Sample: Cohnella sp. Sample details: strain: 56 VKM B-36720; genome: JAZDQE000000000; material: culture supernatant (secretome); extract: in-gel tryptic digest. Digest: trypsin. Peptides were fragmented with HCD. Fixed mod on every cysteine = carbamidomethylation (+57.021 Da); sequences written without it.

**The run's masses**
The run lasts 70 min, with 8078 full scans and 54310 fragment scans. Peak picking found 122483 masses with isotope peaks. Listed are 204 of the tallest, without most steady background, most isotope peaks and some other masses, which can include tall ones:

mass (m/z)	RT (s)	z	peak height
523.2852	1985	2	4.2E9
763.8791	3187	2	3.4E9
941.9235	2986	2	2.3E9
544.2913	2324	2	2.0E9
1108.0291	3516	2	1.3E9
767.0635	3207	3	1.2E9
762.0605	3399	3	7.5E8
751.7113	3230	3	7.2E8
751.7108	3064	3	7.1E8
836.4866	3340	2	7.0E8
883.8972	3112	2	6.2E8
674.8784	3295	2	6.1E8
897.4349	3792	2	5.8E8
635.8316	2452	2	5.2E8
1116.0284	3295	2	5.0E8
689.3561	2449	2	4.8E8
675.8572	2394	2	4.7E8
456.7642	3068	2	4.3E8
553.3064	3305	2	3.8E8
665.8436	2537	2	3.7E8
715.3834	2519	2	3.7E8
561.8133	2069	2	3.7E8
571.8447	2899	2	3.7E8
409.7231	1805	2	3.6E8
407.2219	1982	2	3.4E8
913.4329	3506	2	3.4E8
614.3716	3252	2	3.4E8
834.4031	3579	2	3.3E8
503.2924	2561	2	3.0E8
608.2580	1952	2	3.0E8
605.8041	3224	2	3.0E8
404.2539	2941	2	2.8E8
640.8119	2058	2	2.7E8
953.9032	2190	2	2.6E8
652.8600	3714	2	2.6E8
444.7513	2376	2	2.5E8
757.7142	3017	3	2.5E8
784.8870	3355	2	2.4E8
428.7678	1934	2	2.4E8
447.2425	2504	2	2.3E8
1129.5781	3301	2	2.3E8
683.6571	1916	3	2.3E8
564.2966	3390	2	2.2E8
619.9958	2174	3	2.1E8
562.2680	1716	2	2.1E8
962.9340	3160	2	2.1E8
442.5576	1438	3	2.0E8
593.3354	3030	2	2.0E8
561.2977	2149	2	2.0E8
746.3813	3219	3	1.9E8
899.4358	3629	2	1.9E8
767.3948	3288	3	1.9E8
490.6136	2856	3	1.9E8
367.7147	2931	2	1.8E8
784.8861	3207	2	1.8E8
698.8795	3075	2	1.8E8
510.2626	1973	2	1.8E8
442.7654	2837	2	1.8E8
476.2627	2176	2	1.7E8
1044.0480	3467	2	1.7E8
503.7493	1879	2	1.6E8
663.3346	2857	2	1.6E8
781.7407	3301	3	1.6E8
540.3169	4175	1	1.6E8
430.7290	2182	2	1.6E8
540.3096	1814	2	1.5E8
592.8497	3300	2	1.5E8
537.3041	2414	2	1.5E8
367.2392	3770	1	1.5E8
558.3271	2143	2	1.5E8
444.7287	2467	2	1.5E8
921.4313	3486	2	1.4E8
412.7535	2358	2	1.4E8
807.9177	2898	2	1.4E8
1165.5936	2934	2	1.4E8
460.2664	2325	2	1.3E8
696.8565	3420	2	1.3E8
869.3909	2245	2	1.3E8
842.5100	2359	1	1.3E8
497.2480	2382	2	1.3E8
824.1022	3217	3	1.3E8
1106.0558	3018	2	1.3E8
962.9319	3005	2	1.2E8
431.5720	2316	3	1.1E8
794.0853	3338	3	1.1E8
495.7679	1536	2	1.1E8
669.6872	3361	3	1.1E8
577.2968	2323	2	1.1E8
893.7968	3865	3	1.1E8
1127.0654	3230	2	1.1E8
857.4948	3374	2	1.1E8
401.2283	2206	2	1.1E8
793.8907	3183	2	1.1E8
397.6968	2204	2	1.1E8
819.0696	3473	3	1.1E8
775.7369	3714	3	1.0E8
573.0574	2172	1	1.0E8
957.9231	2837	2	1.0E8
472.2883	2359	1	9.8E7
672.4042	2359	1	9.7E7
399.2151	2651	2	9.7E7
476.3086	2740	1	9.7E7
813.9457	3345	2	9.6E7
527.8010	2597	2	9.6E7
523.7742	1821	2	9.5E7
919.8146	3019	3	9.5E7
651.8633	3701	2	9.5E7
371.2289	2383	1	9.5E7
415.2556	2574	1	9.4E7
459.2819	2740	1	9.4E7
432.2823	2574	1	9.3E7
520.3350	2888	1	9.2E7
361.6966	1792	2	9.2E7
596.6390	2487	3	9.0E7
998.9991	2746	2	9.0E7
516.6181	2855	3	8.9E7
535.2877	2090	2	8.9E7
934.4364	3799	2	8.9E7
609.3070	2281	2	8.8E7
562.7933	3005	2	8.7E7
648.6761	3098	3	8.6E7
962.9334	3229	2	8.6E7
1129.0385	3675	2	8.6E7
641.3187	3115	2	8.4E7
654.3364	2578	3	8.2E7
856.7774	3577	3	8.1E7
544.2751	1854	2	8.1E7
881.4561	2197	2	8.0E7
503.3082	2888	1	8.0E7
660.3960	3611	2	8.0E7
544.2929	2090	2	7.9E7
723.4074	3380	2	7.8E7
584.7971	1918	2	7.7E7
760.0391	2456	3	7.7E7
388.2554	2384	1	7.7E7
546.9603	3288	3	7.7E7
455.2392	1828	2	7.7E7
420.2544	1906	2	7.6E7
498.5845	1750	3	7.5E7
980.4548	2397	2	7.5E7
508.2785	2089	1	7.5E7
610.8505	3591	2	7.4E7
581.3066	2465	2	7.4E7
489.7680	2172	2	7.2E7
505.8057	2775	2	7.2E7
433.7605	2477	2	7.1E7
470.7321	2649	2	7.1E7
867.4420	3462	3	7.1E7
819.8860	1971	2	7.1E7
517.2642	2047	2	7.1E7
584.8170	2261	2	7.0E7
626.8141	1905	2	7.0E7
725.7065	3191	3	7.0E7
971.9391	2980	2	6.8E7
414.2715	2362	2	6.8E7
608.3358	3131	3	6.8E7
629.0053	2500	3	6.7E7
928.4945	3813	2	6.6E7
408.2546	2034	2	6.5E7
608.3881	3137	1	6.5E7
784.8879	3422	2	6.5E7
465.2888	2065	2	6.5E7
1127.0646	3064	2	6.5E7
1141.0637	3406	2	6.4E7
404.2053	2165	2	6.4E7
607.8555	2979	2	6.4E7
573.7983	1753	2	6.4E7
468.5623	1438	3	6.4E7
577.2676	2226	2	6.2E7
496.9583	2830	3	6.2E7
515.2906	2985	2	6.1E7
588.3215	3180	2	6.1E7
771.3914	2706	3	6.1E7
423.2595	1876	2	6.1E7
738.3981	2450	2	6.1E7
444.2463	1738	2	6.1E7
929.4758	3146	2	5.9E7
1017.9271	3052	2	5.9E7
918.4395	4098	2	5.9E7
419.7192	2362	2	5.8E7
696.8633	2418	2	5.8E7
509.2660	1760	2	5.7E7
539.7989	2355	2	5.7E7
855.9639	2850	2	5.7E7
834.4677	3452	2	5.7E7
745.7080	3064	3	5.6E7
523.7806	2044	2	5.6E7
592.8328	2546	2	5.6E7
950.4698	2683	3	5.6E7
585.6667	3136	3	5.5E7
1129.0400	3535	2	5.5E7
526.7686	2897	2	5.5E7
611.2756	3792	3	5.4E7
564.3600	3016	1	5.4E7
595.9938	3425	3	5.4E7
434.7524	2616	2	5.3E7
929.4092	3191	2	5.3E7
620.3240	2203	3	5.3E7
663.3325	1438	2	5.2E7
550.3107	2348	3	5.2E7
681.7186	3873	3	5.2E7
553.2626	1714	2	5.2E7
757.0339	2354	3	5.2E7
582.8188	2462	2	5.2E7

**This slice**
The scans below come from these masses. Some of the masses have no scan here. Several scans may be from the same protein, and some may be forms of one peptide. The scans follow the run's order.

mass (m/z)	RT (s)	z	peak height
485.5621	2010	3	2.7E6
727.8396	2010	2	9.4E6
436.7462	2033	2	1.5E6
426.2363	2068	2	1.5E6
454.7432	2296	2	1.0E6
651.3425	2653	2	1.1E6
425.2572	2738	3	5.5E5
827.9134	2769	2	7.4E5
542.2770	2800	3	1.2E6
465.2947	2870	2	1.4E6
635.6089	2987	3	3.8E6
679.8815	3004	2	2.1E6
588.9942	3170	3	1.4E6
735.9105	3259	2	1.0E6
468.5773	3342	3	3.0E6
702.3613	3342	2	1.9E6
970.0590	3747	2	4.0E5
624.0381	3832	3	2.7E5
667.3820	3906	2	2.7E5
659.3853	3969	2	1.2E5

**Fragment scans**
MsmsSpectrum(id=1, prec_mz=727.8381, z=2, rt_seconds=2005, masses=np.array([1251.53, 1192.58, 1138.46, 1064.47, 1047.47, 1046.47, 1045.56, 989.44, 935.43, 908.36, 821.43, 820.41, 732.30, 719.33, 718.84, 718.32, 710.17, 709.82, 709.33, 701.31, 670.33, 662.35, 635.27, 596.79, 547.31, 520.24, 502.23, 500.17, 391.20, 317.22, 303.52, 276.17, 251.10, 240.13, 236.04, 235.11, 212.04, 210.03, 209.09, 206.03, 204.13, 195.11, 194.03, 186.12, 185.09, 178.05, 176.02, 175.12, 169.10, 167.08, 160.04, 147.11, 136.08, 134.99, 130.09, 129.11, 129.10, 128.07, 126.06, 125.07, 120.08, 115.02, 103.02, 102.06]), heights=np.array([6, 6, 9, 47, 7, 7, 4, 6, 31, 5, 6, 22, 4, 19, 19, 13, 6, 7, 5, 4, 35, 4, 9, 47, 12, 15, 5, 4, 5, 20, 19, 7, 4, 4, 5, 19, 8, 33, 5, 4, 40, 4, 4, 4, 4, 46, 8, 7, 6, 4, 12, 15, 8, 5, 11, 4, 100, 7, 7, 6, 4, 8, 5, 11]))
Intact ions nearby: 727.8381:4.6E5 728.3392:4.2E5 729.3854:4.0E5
Shortlist:
1. DFKEDGTDSE(me)IGK	90%
From: Sugar phosphate isomerase/epimerase (DFP98_13626, A0A3D9I6V3, Cohnella phaseoli)
Matched peaks:
| m/z | ion |
|---|---|
| 147.11 | y1 |
| 204.13 | y2 |
| 317.22 | y3 |
| 547.31 | y5 |
| 662.35 | y6 |
| 820.41 | y8 |
| 935.43 | y9 |
| 1064.47 | y10 |
| 1192.58 | y11 |
| 596.79 | y11 2+ |
| 670.33 | y12 2+ |
| 391.20 | b3 |
| 520.24 | b4 |
| 635.27 | b5 |
| 908.36 | b8 |
| 1138.46 | b10 |
| 1251.53 | b11 |
| 129.10 | y1-H2O |
| 130.09 | y1-NH3 |
| 186.12 | y2-H2O |
| 1046.47 | y10-H2O |
| 502.23 | b4-H2O |
| 235.11 | a2 |
| 718.84 | prec-H2O 2+ |
| 719.33 | prec-NH3 2+ |
| 276.17 | int FK |
| 102.06 | immonium E |
| 120.08 | immonium F |
| 1047.47 | y10-H2O iso1 |

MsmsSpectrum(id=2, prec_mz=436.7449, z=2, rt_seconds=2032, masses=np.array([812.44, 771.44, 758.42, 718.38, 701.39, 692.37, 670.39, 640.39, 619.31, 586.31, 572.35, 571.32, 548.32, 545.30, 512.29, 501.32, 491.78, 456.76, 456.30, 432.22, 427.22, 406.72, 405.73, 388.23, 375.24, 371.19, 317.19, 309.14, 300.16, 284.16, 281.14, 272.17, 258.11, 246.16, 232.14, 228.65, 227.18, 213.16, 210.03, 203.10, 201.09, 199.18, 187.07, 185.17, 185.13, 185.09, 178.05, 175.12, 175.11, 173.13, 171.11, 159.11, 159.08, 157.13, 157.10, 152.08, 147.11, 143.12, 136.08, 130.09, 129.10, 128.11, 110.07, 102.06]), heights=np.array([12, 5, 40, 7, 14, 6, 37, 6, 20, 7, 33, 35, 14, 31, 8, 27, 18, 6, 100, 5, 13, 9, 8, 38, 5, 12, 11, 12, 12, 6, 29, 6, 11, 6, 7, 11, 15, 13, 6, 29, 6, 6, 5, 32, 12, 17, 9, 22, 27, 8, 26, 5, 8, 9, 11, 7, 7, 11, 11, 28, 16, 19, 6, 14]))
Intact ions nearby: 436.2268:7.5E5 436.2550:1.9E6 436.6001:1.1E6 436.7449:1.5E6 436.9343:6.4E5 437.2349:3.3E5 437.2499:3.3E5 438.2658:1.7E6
Shortlist:
1. TTVDPIAR	95%
From: tRNA A37 threonylcarbamoyladenosine dehydratase (DFP98_102164, A0A3D9KP09, Cohnella phaseoli)
Matched peaks:
| m/z | ion |
|---|---|
| 175.12 | y1 |
| 246.16 | y2 |
| 456.30 | y4 |
| 228.65 | y4 2+ |
| 571.32 | y5 |
| 670.39 | y6 |
| 771.44 | y7 |
| 203.10 | b2 |
| 185.09 | b2-H2O |
| 284.16 | b3-H2O |
| 175.11 | a2 |

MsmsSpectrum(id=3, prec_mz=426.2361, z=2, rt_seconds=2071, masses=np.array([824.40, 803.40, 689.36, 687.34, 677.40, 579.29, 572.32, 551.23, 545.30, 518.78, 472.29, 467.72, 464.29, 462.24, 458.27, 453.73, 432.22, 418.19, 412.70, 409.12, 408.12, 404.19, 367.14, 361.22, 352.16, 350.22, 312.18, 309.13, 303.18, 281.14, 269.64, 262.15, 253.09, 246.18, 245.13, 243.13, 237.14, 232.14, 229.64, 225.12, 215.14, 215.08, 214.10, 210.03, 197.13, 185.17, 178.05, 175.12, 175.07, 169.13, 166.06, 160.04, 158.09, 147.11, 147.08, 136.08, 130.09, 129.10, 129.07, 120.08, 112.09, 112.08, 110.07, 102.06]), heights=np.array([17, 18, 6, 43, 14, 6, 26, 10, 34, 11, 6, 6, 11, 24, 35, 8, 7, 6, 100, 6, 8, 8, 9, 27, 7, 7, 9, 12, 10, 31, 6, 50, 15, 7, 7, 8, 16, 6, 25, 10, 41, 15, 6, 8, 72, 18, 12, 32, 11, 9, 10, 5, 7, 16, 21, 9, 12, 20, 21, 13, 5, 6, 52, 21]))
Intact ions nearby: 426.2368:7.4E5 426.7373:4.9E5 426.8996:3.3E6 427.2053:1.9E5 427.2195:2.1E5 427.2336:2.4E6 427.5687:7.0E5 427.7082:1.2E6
Shortlist:
1. SSNVAFVK	90%
From: Penicillin-binding transpeptidase domain-containing protein (KB449_16430, A0ABT6TIL3, Cohnella hashimotonis)
Matched peaks:
| m/z | ion |
|---|---|
| 147.11 | y1 |
| 246.18 | y2 |
| 464.29 | y4 |
| 677.40 | y6 |
| 175.07 | b2 |
| 129.10 | y1-H2O |
| 130.09 | y1-NH3 |
| 687.34 | b7-H2O |
| 147.08 | a2 |
| 120.08 | immonium F |

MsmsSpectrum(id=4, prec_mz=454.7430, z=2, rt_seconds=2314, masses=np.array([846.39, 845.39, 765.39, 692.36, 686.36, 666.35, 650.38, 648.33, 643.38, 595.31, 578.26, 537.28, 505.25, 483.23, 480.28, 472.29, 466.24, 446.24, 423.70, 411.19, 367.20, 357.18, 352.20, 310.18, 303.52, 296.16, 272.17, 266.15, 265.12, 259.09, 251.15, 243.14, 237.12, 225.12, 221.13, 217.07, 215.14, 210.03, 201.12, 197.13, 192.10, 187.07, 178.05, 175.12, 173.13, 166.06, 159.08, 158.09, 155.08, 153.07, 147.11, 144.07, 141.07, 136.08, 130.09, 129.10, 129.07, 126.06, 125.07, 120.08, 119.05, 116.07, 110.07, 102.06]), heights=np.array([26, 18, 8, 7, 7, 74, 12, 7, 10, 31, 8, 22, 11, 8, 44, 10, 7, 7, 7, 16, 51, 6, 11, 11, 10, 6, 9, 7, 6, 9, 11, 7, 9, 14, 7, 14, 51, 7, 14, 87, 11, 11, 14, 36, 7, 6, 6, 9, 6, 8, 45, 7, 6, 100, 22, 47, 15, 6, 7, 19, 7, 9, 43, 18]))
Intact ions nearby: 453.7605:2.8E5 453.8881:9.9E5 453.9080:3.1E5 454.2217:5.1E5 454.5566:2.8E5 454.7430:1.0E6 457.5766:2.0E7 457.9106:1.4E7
Shortlist:
1. EIGEIGYK	99%
From: Sugar phosphate isomerase/epimerase (DFP98_13626, A0A3D9I6V3, Cohnella phaseoli)
Matched peaks:
| m/z | ion |
|---|---|
| 147.11 | y1 |
| 310.18 | y2 |
| 367.20 | y3 |
| 480.28 | y4 |
| 666.35 | y6 |
| 243.14 | b2 |
| 129.10 | y1-H2O |
| 130.09 | y1-NH3 |
| 296.16 | y5-H2O 2+ |
| 648.33 | y6-H2O |
| 225.12 | b2-H2O |
| 411.19 | b4-H2O |
| 102.06 | a1 |
| 215.14 | a2 |
| 159.08 | int GE-CO |
| 187.07 | int GE |
| 357.18 | int GEIG |
| 136.08 | immonium Y |

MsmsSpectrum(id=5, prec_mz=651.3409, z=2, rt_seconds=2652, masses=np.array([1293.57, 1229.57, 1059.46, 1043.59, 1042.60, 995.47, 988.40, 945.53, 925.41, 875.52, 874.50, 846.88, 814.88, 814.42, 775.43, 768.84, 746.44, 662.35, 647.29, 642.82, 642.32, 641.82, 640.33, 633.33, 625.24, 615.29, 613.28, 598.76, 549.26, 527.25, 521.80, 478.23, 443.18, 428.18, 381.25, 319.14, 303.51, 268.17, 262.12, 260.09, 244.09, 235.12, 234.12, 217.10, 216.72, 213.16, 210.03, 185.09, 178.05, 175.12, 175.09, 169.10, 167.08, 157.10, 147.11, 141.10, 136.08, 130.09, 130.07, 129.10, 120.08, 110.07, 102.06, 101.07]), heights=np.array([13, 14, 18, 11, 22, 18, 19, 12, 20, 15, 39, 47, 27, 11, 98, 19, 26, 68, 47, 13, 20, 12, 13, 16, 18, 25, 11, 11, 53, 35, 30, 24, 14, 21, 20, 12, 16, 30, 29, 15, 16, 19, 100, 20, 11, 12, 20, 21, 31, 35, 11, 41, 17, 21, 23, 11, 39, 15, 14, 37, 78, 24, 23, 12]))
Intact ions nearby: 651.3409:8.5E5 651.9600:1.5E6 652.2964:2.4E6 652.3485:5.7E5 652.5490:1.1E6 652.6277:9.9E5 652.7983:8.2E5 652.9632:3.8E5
Shortlist:
1. SGDPAVLIASSER	99%
From: UDP-glucose 4-epimerase (galE, A0ABT6TL47, Cohnella hashimotonis)
Matched peaks:
| m/z | ion |
|---|---|
| 175.12 | y1 |
| 478.23 | y4 |
| 549.26 | y5 |
| 662.35 | y6 |
| 775.43 | y7 |
| 874.50 | y8 |
| 945.53 | y9 |
| 1042.60 | y10 |
| 521.80 | y10 2+ |
| 260.09 | b3 |
| 428.18 | b5 |
| 527.25 | b6 |
| 640.33 | b7 |
| 642.32 | prec-H2O 2+ |
| 642.82 | prec-NH3 2+ |
| 268.17 | int PAV |
| 381.25 | int PAVL |
| 102.06 | immonium E |

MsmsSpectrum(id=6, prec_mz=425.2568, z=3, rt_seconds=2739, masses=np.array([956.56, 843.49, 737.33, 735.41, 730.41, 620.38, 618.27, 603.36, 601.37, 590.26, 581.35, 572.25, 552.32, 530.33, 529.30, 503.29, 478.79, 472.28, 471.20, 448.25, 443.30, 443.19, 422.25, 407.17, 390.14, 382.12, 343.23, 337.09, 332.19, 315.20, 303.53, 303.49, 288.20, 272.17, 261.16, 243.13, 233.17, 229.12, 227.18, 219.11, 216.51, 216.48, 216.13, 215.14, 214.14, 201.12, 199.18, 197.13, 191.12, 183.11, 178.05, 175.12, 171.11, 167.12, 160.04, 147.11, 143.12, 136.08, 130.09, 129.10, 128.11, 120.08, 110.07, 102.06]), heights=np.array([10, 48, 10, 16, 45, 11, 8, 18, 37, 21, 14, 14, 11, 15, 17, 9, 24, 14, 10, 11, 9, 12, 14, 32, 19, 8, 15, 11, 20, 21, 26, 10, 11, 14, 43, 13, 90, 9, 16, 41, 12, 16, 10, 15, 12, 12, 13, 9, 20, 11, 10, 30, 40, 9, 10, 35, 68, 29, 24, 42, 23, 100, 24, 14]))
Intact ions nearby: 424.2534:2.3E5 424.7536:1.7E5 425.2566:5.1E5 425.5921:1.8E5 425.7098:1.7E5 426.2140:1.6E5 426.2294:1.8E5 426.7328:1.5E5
Shortlist:
1. VAFLLEASKPAK	99%
From: Nucleoid occlusion protein (noc, A0ABT6TRJ1, Cohnella hashimotonis)
Matched peaks:
| m/z | ion |
|---|---|
| 147.11 | y1 |
| 315.20 | y3 |
| 443.30 | y4 |
| 530.33 | y5 |
| 601.37 | y6 |
| 730.41 | y7 |
| 843.49 | y8 |
| 422.25 | y8 2+ |
| 956.56 | y9 |
| 478.79 | y9 2+ |
| 552.32 | y10 2+ |
| 171.11 | b2 |
| 129.10 | y1-H2O |
| 130.09 | y1-NH3 |
| 201.12 | y2-NH3 |
| 143.12 | a2 |
| 332.19 | int AFL |
| 503.29 | int FLLE |
| 102.06 | immonium E |
| 120.08 | immonium F |

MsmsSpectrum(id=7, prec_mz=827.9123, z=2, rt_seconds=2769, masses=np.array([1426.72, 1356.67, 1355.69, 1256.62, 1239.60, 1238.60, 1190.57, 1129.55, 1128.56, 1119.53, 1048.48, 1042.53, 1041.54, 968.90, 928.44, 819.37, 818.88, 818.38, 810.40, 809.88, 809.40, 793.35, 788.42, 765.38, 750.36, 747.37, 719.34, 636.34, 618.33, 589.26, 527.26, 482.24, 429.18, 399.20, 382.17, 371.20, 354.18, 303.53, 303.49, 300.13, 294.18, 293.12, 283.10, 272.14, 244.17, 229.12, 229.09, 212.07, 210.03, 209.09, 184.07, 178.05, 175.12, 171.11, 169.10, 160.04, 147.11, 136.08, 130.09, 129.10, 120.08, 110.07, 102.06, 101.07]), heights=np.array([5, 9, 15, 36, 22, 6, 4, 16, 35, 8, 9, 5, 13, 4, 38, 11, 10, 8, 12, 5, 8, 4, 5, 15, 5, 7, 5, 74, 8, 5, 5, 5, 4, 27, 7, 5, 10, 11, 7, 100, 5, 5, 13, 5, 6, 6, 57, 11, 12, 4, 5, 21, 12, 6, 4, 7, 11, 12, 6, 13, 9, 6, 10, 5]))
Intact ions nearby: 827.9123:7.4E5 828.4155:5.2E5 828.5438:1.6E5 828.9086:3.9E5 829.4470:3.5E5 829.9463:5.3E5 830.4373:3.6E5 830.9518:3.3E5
Shortlist:
1. NNAVQSIYEPGSTFK	99%
From: Penicillin-binding transpeptidase domain-containing protein (KB449_16430, A0ABT6TIL3, Cohnella hashimotonis)
Matched peaks:
| m/z | ion |
|---|---|
| 147.11 | y1 |
| 294.18 | y2 |
| 636.34 | y6 |
| 765.38 | y7 |
| 928.44 | y8 |
| 1128.56 | y10 |
| 1256.62 | y11 |
| 1355.69 | y12 |
| 1426.72 | y13 |
| 229.09 | b2 |
| 300.13 | b3 |
| 399.20 | b4 |
| 527.26 | b5 |
| 129.10 | y1-H2O |
| 130.09 | y1-NH3 |
| 618.33 | y6-H2O |
| 747.37 | y7-H2O |
| 1238.60 | y11-H2O |
| 1239.60 | y11-NH3 |
| 212.07 | b2-NH3 |
| 283.10 | b3-NH3 |
| 382.17 | b4-NH3 |
| 272.14 | a3 |
| 371.20 | a4 |
| 171.11 | int AV |
| 293.12 | int YE |
| 101.07 | immonium Q |
| 102.06 | immonium E |
| 120.08 | immonium F |
| 136.08 | immonium Y |

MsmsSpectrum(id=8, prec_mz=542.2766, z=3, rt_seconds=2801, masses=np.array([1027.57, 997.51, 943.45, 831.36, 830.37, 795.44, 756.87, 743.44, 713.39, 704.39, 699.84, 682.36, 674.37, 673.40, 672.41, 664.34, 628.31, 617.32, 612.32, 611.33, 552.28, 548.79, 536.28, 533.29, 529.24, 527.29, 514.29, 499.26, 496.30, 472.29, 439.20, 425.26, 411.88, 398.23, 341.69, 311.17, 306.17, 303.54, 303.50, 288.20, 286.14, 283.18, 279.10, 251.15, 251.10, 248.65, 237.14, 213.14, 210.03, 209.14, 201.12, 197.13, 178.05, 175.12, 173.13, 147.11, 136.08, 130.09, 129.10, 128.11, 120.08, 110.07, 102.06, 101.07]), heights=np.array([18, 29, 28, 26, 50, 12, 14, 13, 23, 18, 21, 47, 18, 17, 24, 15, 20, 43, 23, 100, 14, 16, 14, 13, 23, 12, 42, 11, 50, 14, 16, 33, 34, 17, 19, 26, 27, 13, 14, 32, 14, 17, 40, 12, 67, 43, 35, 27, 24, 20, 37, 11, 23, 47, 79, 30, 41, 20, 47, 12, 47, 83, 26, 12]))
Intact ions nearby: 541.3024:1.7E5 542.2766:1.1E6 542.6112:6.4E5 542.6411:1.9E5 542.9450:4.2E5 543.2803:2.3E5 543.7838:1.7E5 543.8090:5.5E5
Shortlist:
1. DYIHVSDLADAHIR	99%
From: UDP-glucose 4-epimerase (galE, A0ABT6TL47, Cohnella hashimotonis)
Matched peaks:
| m/z | ion |
|---|---|
| 175.12 | y1 |
| 288.20 | y2 |
| 425.26 | y3 |
| 213.14 | y3 2+ |
| 496.30 | y4 |
| 248.65 | y4 2+ |
| 611.33 | y5 |
| 306.17 | y5 2+ |
| 682.36 | y6 |
| 341.69 | y6 2+ |
| 795.44 | y7 |
| 398.23 | y7 2+ |
| 997.51 | y9 |
| 499.26 | y9 2+ |
| 548.79 | y10 2+ |
| 617.32 | y11 2+ |
| 411.88 | y11 3+ |
| 279.10 | b2 |
| 529.24 | b4 |
| 628.31 | b5 |
| 830.37 | b7 |
| 943.45 | b8 |
| 251.10 | a2 |
| 209.14 | int HV-CO |
| 237.14 | int HV |
| 251.15 | int IH |
| 439.20 | int HVSD |
| 110.07 | immonium H |
| 136.08 | immonium Y |

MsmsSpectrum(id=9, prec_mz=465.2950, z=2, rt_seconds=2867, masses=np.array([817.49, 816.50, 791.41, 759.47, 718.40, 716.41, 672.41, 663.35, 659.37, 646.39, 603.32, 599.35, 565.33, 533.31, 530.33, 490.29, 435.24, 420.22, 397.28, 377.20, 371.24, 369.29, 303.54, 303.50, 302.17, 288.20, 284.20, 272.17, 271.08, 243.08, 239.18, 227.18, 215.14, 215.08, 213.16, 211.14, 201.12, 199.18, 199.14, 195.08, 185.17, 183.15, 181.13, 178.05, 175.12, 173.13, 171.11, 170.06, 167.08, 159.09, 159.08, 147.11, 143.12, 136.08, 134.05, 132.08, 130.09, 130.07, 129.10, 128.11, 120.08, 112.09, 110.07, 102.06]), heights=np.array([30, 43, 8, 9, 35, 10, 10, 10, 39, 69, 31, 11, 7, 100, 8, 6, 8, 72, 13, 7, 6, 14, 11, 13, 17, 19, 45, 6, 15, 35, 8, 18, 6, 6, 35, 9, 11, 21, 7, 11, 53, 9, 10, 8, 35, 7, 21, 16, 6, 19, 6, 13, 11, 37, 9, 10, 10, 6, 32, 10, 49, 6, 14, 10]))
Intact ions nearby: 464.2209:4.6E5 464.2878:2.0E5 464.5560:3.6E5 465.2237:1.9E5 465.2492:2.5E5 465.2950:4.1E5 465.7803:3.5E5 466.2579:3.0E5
Shortlist:
1. IGIILGSTR	95%
From: NAD(P)H-dependent FMN reductase (DFP98_11766, A0A3D9JMB4, Cohnella phaseoli)
Matched peaks:
| m/z | ion |
|---|---|
| 175.12 | y1 |
| 420.22 | y4 |
| 533.31 | y5 |
| 646.39 | y6 |
| 759.47 | y7 |
| 816.50 | y8 |
| 171.11 | b2 |
| 284.20 | b3 |
| 397.28 | b4 |
| 371.24 | y7-H2O 2+ |
| 143.12 | a2 |
| 369.29 | a4 |
| 112.09 | immonium R-NH3 |

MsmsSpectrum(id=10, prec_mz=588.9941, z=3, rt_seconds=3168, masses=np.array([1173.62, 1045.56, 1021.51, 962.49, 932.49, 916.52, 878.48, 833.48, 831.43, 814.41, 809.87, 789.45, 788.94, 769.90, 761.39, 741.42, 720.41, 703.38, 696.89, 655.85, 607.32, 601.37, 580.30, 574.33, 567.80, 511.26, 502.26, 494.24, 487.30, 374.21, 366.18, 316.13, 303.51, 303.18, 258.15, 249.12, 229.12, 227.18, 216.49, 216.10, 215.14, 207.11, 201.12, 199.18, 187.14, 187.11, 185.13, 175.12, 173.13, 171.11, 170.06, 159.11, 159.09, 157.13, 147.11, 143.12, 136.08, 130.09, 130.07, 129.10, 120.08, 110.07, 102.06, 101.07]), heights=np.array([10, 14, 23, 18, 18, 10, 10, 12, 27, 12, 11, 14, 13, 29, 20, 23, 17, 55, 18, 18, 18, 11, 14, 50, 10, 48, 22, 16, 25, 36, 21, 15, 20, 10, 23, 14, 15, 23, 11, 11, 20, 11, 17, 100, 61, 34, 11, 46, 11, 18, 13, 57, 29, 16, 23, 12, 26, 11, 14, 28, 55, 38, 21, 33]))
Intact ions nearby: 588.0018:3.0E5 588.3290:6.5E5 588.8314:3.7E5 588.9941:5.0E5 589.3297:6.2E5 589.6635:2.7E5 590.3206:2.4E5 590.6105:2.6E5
Shortlist:
1. LIDLHQLTQESLAQR	99%
From: Nucleoid occlusion protein (noc, A0ABT6TRJ1, Cohnella hashimotonis)
Matched peaks:
| m/z | ion |
|---|---|
| 175.12 | y1 |
| 303.18 | y2 |
| 374.21 | y3 |
| 487.30 | y4 |
| 574.33 | y5 |
| 703.38 | y6 |
| 831.43 | y7 |
| 932.49 | y8 |
| 1045.56 | y9 |
| 1173.62 | y10 |
| 655.85 | y11 2+ |
| 769.90 | y13 2+ |
| 227.18 | b2 |
| 720.41 | b6 |
| 833.48 | b7 |
| 814.41 | y7-NH3 |
| 761.39 | y13-NH3 2+ |
| 916.52 | b8-H2O |
| 199.18 | a2 |
| 366.18 | int DLH |
| 494.24 | int DLHQ |
| 101.07 | immonium Q |
| 102.06 | immonium E |
| 110.07 | immonium H |

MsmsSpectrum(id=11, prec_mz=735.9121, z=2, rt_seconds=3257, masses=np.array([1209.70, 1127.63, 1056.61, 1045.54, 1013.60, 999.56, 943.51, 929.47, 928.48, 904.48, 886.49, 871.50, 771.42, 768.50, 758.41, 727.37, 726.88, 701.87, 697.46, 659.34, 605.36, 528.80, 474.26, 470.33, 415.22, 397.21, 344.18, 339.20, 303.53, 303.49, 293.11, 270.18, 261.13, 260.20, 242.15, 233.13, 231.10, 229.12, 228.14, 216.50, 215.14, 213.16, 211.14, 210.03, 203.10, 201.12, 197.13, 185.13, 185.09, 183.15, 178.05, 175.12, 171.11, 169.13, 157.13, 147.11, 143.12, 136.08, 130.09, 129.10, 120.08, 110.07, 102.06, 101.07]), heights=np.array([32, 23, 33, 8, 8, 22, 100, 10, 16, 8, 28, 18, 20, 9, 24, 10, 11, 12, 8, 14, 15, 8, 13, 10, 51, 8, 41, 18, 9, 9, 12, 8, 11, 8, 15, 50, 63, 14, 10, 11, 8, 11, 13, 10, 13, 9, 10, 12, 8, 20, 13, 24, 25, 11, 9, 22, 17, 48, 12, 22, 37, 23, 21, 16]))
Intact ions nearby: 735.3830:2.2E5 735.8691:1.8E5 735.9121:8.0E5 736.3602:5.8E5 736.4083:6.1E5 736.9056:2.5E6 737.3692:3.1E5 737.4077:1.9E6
Shortlist:
1. TELAIGPEGLETLK	99%
From: tRNA A37 threonylcarbamoyladenosine dehydratase (DFP98_102164, A0A3D9KP09, Cohnella phaseoli)
Matched peaks:
| m/z | ion |
|---|---|
| 147.11 | y1 |
| 260.20 | y2 |
| 886.49 | y8 |
| 943.51 | y9 |
| 528.80 | y10 2+ |
| 1127.63 | y11 |
| 231.10 | b2 |
| 344.18 | b3 |
| 415.22 | b4 |
| 129.10 | y1-H2O |
| 130.09 | y1-NH3 |
| 771.42 | y7-H2O |
| 397.21 | b4-H2O |
| 203.10 | a2 |
| 242.15 | int AIG |
| 339.20 | int AIGP |
| 102.06 | immonium E |

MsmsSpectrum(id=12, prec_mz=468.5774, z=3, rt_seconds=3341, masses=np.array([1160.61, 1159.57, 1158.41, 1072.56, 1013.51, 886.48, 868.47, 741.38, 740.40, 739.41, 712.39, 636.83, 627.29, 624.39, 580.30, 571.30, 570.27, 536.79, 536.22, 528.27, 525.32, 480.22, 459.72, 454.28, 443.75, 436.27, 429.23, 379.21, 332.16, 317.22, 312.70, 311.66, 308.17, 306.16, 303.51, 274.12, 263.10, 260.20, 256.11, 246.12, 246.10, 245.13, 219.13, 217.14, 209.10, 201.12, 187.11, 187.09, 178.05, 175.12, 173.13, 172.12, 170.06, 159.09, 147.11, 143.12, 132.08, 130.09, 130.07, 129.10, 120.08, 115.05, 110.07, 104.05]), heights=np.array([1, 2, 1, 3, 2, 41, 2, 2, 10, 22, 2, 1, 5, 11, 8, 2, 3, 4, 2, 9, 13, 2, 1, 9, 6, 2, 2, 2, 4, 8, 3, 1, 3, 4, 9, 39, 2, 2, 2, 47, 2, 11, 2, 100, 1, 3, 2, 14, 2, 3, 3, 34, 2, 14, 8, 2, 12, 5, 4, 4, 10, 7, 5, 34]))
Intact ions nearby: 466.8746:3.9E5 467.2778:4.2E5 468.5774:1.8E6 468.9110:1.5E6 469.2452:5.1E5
Shortlist:
1. MISWFDVAHGIK	99%
From: UDP-glucose 4-epimerase (galE, A0ABT6TL47, Cohnella hashimotonis)
Matched peaks:
| m/z | ion |
|---|---|
| 147.11 | y1 |
| 260.20 | y2 |
| 317.22 | y3 |
| 454.28 | y4 |
| 525.32 | y5 |
| 624.39 | y6 |
| 312.70 | y6 2+ |
| 739.41 | y7 |
| 886.48 | y8 |
| 443.75 | y8 2+ |
| 1072.56 | y9 |
| 536.79 | y9 2+ |
| 580.30 | y10 2+ |
| 245.13 | b2 |
| 332.16 | b3 |
| 129.10 | y1-H2O |
| 130.09 | y1-NH3 |
| 436.27 | y4-H2O |
| 219.13 | y4-NH3 2+ |
| 868.47 | y8-H2O |
| 528.27 | y9-NH3 2+ |
| 571.30 | y10-H2O 2+ |
| 217.14 | a2 |
| 173.13 | int IS-CO |
| 201.12 | int IS |
| 209.10 | int AH |
| 246.12 | int SW-CO |
| 256.11 | int SW-H2O |
| 263.10 | int FD |
| 274.12 | int SW |
| 308.17 | int VAH |
| 379.21 | int AHGI |
| 536.22 | int SWFD |
| 104.05 | immonium M |
| 110.07 | immonium H |
| 120.08 | immonium F |
| 159.09 | immonium W |

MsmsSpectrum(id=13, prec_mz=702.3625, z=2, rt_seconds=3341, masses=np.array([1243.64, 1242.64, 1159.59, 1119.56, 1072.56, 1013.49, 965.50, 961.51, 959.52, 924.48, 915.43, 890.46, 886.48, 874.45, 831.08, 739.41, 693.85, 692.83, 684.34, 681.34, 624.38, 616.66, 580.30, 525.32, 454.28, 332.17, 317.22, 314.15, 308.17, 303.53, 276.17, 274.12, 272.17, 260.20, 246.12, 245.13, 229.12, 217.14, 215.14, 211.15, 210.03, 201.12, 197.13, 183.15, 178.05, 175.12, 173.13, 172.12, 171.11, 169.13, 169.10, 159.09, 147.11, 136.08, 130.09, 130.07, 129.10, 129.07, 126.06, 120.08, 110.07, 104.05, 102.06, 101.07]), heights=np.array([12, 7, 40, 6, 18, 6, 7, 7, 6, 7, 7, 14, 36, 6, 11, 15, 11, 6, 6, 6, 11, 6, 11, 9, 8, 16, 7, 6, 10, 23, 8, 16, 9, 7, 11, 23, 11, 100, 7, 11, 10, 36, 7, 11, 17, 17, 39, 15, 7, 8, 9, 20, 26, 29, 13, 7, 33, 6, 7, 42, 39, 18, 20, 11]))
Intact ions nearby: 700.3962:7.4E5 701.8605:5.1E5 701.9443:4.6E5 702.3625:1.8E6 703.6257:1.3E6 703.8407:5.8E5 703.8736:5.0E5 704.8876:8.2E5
Same neutral mass as scan 12, at another charge and at about the same time. Shared peaks include scan 12's y3, y4, y5, y6, y7, y8, y9 and y10 2+.
Shortlist:
1. MISWFDVAHGIK	99%
From: UDP-glucose 4-epimerase (galE, A0ABT6TL47, Cohnella hashimotonis)
Matched peaks:
| m/z | ion |
|---|---|
| 147.11 | y1 |
| 260.20 | y2 |
| 317.22 | y3 |
| 454.28 | y4 |
| 525.32 | y5 |
| 624.38 | y6 |
| 739.41 | y7 |
| 886.48 | y8 |
| 1072.56 | y9 |
| 1159.59 | y10 |
| 580.30 | y10 2+ |
| 245.13 | b2 |
| 332.17 | b3 |
| 129.10 | y1-H2O |
| 130.09 | y1-NH3 |
| 314.15 | b3-H2O |
| 217.14 | a2 |
| 693.85 | prec-NH3 2+ |
| 171.11 | int VA |
| 173.13 | int IS-CO |
| 201.12 | int IS |
| 246.12 | int SW-CO |
| 274.12 | int SW |
| 308.17 | int VAH |
| 104.05 | immonium M |
| 110.07 | immonium H |
| 120.08 | immonium F |
| 159.09 | immonium W |

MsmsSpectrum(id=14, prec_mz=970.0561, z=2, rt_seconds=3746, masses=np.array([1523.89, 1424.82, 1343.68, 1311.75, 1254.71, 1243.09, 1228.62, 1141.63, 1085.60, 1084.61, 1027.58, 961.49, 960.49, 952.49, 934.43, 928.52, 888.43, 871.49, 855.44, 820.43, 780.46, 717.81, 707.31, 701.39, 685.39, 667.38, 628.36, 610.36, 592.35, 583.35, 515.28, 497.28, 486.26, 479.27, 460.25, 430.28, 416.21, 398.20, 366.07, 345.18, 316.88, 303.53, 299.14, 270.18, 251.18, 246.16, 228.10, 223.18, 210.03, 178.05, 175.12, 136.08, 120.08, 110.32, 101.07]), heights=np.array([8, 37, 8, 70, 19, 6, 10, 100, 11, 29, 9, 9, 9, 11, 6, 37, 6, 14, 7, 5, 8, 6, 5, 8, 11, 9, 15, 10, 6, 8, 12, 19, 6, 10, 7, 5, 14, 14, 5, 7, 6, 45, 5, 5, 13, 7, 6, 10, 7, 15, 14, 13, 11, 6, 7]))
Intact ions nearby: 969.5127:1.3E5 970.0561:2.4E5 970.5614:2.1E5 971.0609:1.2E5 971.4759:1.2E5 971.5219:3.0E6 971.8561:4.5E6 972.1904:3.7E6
Shortlist:
1. GSTVAVLGIGGVGGIAAEALAR	99%
From: tRNA A37 threonylcarbamoyladenosine dehydratase (DFP98_102164, A0A3D9KP09, Cohnella phaseoli)
Matched peaks:
| m/z | ion |
|---|---|
| 175.12 | y1 |
| 246.16 | y2 |
| 430.28 | y4 |
| 701.39 | y7 |
| 871.49 | y9 |
| 928.52 | y10 |
| 1027.58 | y11 |
| 1084.61 | y12 |
| 1141.63 | y13 |
| 1254.71 | y14 |
| 1311.75 | y15 |
| 1424.82 | y16 |
| 1523.89 | y17 |
| 345.18 | b4 |
| 416.21 | b5 |
| 515.28 | b6 |
| 628.36 | b7 |
| 685.39 | b8 |
| 228.10 | b3-H2O |
| 398.20 | b5-H2O |
| 497.28 | b6-H2O |
| 610.36 | b7-H2O |
| 667.38 | b8-H2O |
| 780.46 | b9-H2O |
| 270.18 | int VAV |

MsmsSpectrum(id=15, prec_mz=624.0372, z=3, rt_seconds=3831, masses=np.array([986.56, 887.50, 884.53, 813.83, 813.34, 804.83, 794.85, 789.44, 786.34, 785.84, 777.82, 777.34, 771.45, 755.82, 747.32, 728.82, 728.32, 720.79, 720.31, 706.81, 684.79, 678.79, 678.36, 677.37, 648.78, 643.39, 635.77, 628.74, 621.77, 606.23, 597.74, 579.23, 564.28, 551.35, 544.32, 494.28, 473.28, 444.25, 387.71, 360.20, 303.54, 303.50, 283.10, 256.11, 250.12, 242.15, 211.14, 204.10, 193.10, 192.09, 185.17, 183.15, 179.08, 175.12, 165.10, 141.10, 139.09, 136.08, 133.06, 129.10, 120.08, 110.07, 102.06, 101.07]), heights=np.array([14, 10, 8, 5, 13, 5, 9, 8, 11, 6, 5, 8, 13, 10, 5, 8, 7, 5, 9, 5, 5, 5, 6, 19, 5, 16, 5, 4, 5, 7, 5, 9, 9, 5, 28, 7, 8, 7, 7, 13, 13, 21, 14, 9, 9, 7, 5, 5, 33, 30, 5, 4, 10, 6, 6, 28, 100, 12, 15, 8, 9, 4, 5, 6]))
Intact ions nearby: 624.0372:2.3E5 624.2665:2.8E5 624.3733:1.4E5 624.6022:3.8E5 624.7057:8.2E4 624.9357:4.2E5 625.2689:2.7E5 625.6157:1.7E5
Shortlist:
1. PESHLLPLVLQVALGQR	99%
From: UDP-glucose 4-epimerase (galE, A0ABT6TL47, Cohnella hashimotonis)
Matched peaks:
| m/z | ion |
|---|---|
| 175.12 | y1 |
| 360.20 | y3 |
| 473.28 | y4 |
| 544.32 | y5 |
| 643.39 | y6 |
| 771.45 | y7 |
| 884.53 | y8 |
| 564.28 | b5 |
| 677.37 | b6 |
| 387.71 | b7 2+ |
| 887.50 | b8 |
| 444.25 | b8 2+ |
| 986.56 | b9 |
| 242.15 | int ALG |
| 551.35 | int PLVLQ |
| 101.07 | immonium Q |
| 102.06 | immonium E |
| 110.07 | immonium H |

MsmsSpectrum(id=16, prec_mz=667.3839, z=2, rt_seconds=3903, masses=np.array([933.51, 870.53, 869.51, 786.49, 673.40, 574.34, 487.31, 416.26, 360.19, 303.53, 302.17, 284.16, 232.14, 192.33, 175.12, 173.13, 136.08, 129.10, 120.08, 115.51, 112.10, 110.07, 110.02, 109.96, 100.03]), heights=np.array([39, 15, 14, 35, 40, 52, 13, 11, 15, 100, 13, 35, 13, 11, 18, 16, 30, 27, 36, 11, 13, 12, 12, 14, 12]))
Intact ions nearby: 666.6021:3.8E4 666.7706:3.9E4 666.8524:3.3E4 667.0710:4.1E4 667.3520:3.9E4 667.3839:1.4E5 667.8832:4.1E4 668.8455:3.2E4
Shortlist:
1. STLVM(ox)LVSALAGR	99%
From: S-adenosylmethionine:tRNA ribosyltransferase-isomerase (queA, A0A3D9KNH3, Cohnella phaseoli)
Matched peaks:
| m/z | ion |
|---|---|
| 175.12 | y1 |
| 232.14 | y2 |
| 416.26 | y4 |
| 487.31 | y5 |
| 574.34 | y6 |
| 673.40 | y7 |
| 786.49 | y8 |
| 933.51 | y9 |
| 302.17 | b3 |
| 284.16 | b3-H2O |
| 360.19 | int LVM(ox) |

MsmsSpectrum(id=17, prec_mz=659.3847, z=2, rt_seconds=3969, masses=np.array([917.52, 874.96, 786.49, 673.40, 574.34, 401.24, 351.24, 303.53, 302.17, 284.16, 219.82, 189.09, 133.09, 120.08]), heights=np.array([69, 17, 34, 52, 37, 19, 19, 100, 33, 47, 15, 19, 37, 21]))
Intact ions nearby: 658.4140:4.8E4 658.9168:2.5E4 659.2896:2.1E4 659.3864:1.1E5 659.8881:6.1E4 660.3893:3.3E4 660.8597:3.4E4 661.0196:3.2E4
Relative to scan 16, the neutral mass is about 16.00 Da lighter. Recurring here: scan 16's b3, y6, y7 and y8. Shifted by that mass: that scan's y9 to 917.52.
Shortlist:
1. STLVMLVSALAGR	99%
From: S-adenosylmethionine:tRNA ribosyltransferase-isomerase (queA, A0A3D9KNH3, Cohnella phaseoli)
Matched peaks:
| m/z | ion |
|---|---|
| 574.34 | y6 |
| 673.40 | y7 |
| 786.49 | y8 |
| 917.52 | y9 |
| 189.09 | b2 |
| 302.17 | b3 |
| 401.24 | b4 |
| 284.16 | b3-H2O |

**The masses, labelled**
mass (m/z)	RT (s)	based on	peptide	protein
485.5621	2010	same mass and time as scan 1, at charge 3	DFKEDGTDSE(me)IGK	Sugar phosphate isomerase/epimerase (A0A3D9I6V3)
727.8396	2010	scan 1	DFKEDGTDSE(me)IGK	Sugar phosphate isomerase/epimerase (A0A3D9I6V3)
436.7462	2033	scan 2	TTVDPIAR	tRNA A37 threonylcarbamoyladenosine dehydratase (A0A3D9KP09)
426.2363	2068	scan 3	SSNVAFVK	Penicillin-binding transpeptidase domain-containing protein (A0ABT6TIL3)
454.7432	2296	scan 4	EIGEIGYK	Sugar phosphate isomerase/epimerase (A0A3D9I6V3)
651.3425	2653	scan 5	SGDPAVLIASSER	galE
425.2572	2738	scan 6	VAFLLEASKPAK	noc
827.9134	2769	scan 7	NNAVQSIYEPGSTFK	Penicillin-binding transpeptidase domain-containing protein (A0ABT6TIL3)
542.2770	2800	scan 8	DYIHVSDLADAHIR	galE
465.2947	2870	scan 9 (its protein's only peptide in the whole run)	IGIILGSTR	NAD(P)H-dependent FMN reductase (A0A3D9JMB4) (rests on one peptide)
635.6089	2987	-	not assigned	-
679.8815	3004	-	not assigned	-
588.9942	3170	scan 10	LIDLHQLTQESLAQR	noc
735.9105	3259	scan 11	TELAIGPEGLETLK	tRNA A37 threonylcarbamoyladenosine dehydratase (A0A3D9KP09)
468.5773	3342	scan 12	MISWFDVAHGIK	galE
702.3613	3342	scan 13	MISWFDVAHGIK	galE
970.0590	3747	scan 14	GSTVAVLGIGGVGGIAAEALAR	tRNA A37 threonylcarbamoyladenosine dehydratase (A0A3D9KP09)
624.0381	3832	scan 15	PESHLLPLVLQVALGQR	galE
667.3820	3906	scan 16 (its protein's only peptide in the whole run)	STLVM(ox)LVSALAGR	queA (rests on one peptide)
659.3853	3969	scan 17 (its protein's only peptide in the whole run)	STLVMLVSALAGR	queA (rests on one peptide)

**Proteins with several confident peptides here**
- Scans 1 and 4: 2 peptides of Sugar phosphate isomerase/epimerase (DFP98_13626, A0A3D9I6V3, Cohnella phaseoli). These scans cover residues 27-34 and 194-206 of its 254 residues.
- Scans 2, 11 and 14: 3 peptides of tRNA A37 threonylcarbamoyladenosine dehydratase (DFP98_102164, A0A3D9KP09, Cohnella phaseoli). These scans cover residues 8-43 and 164-171 of its 254 residues.
- Scans 3 and 7: 2 peptides of Penicillin-binding transpeptidase domain-containing protein (KB449_16430, A0ABT6TIL3, Cohnella hashimotonis). These scans cover residues 307-321 and 373-380 of its 768 residues.
- Scans 5, 8, 12, 13 and 15: 4 peptides of UDP-glucose 4-epimerase (galE, A0ABT6TL47, Cohnella hashimotonis). These scans cover residues 150-161, 185-201, 221-234 and 282-294 of its 328 residues.
- Scans 6 and 10: 2 peptides of Nucleoid occlusion protein (noc, A0ABT6TRJ1, Cohnella hashimotonis). These scans cover residues 127-141 and 209-220 of its 277 residues.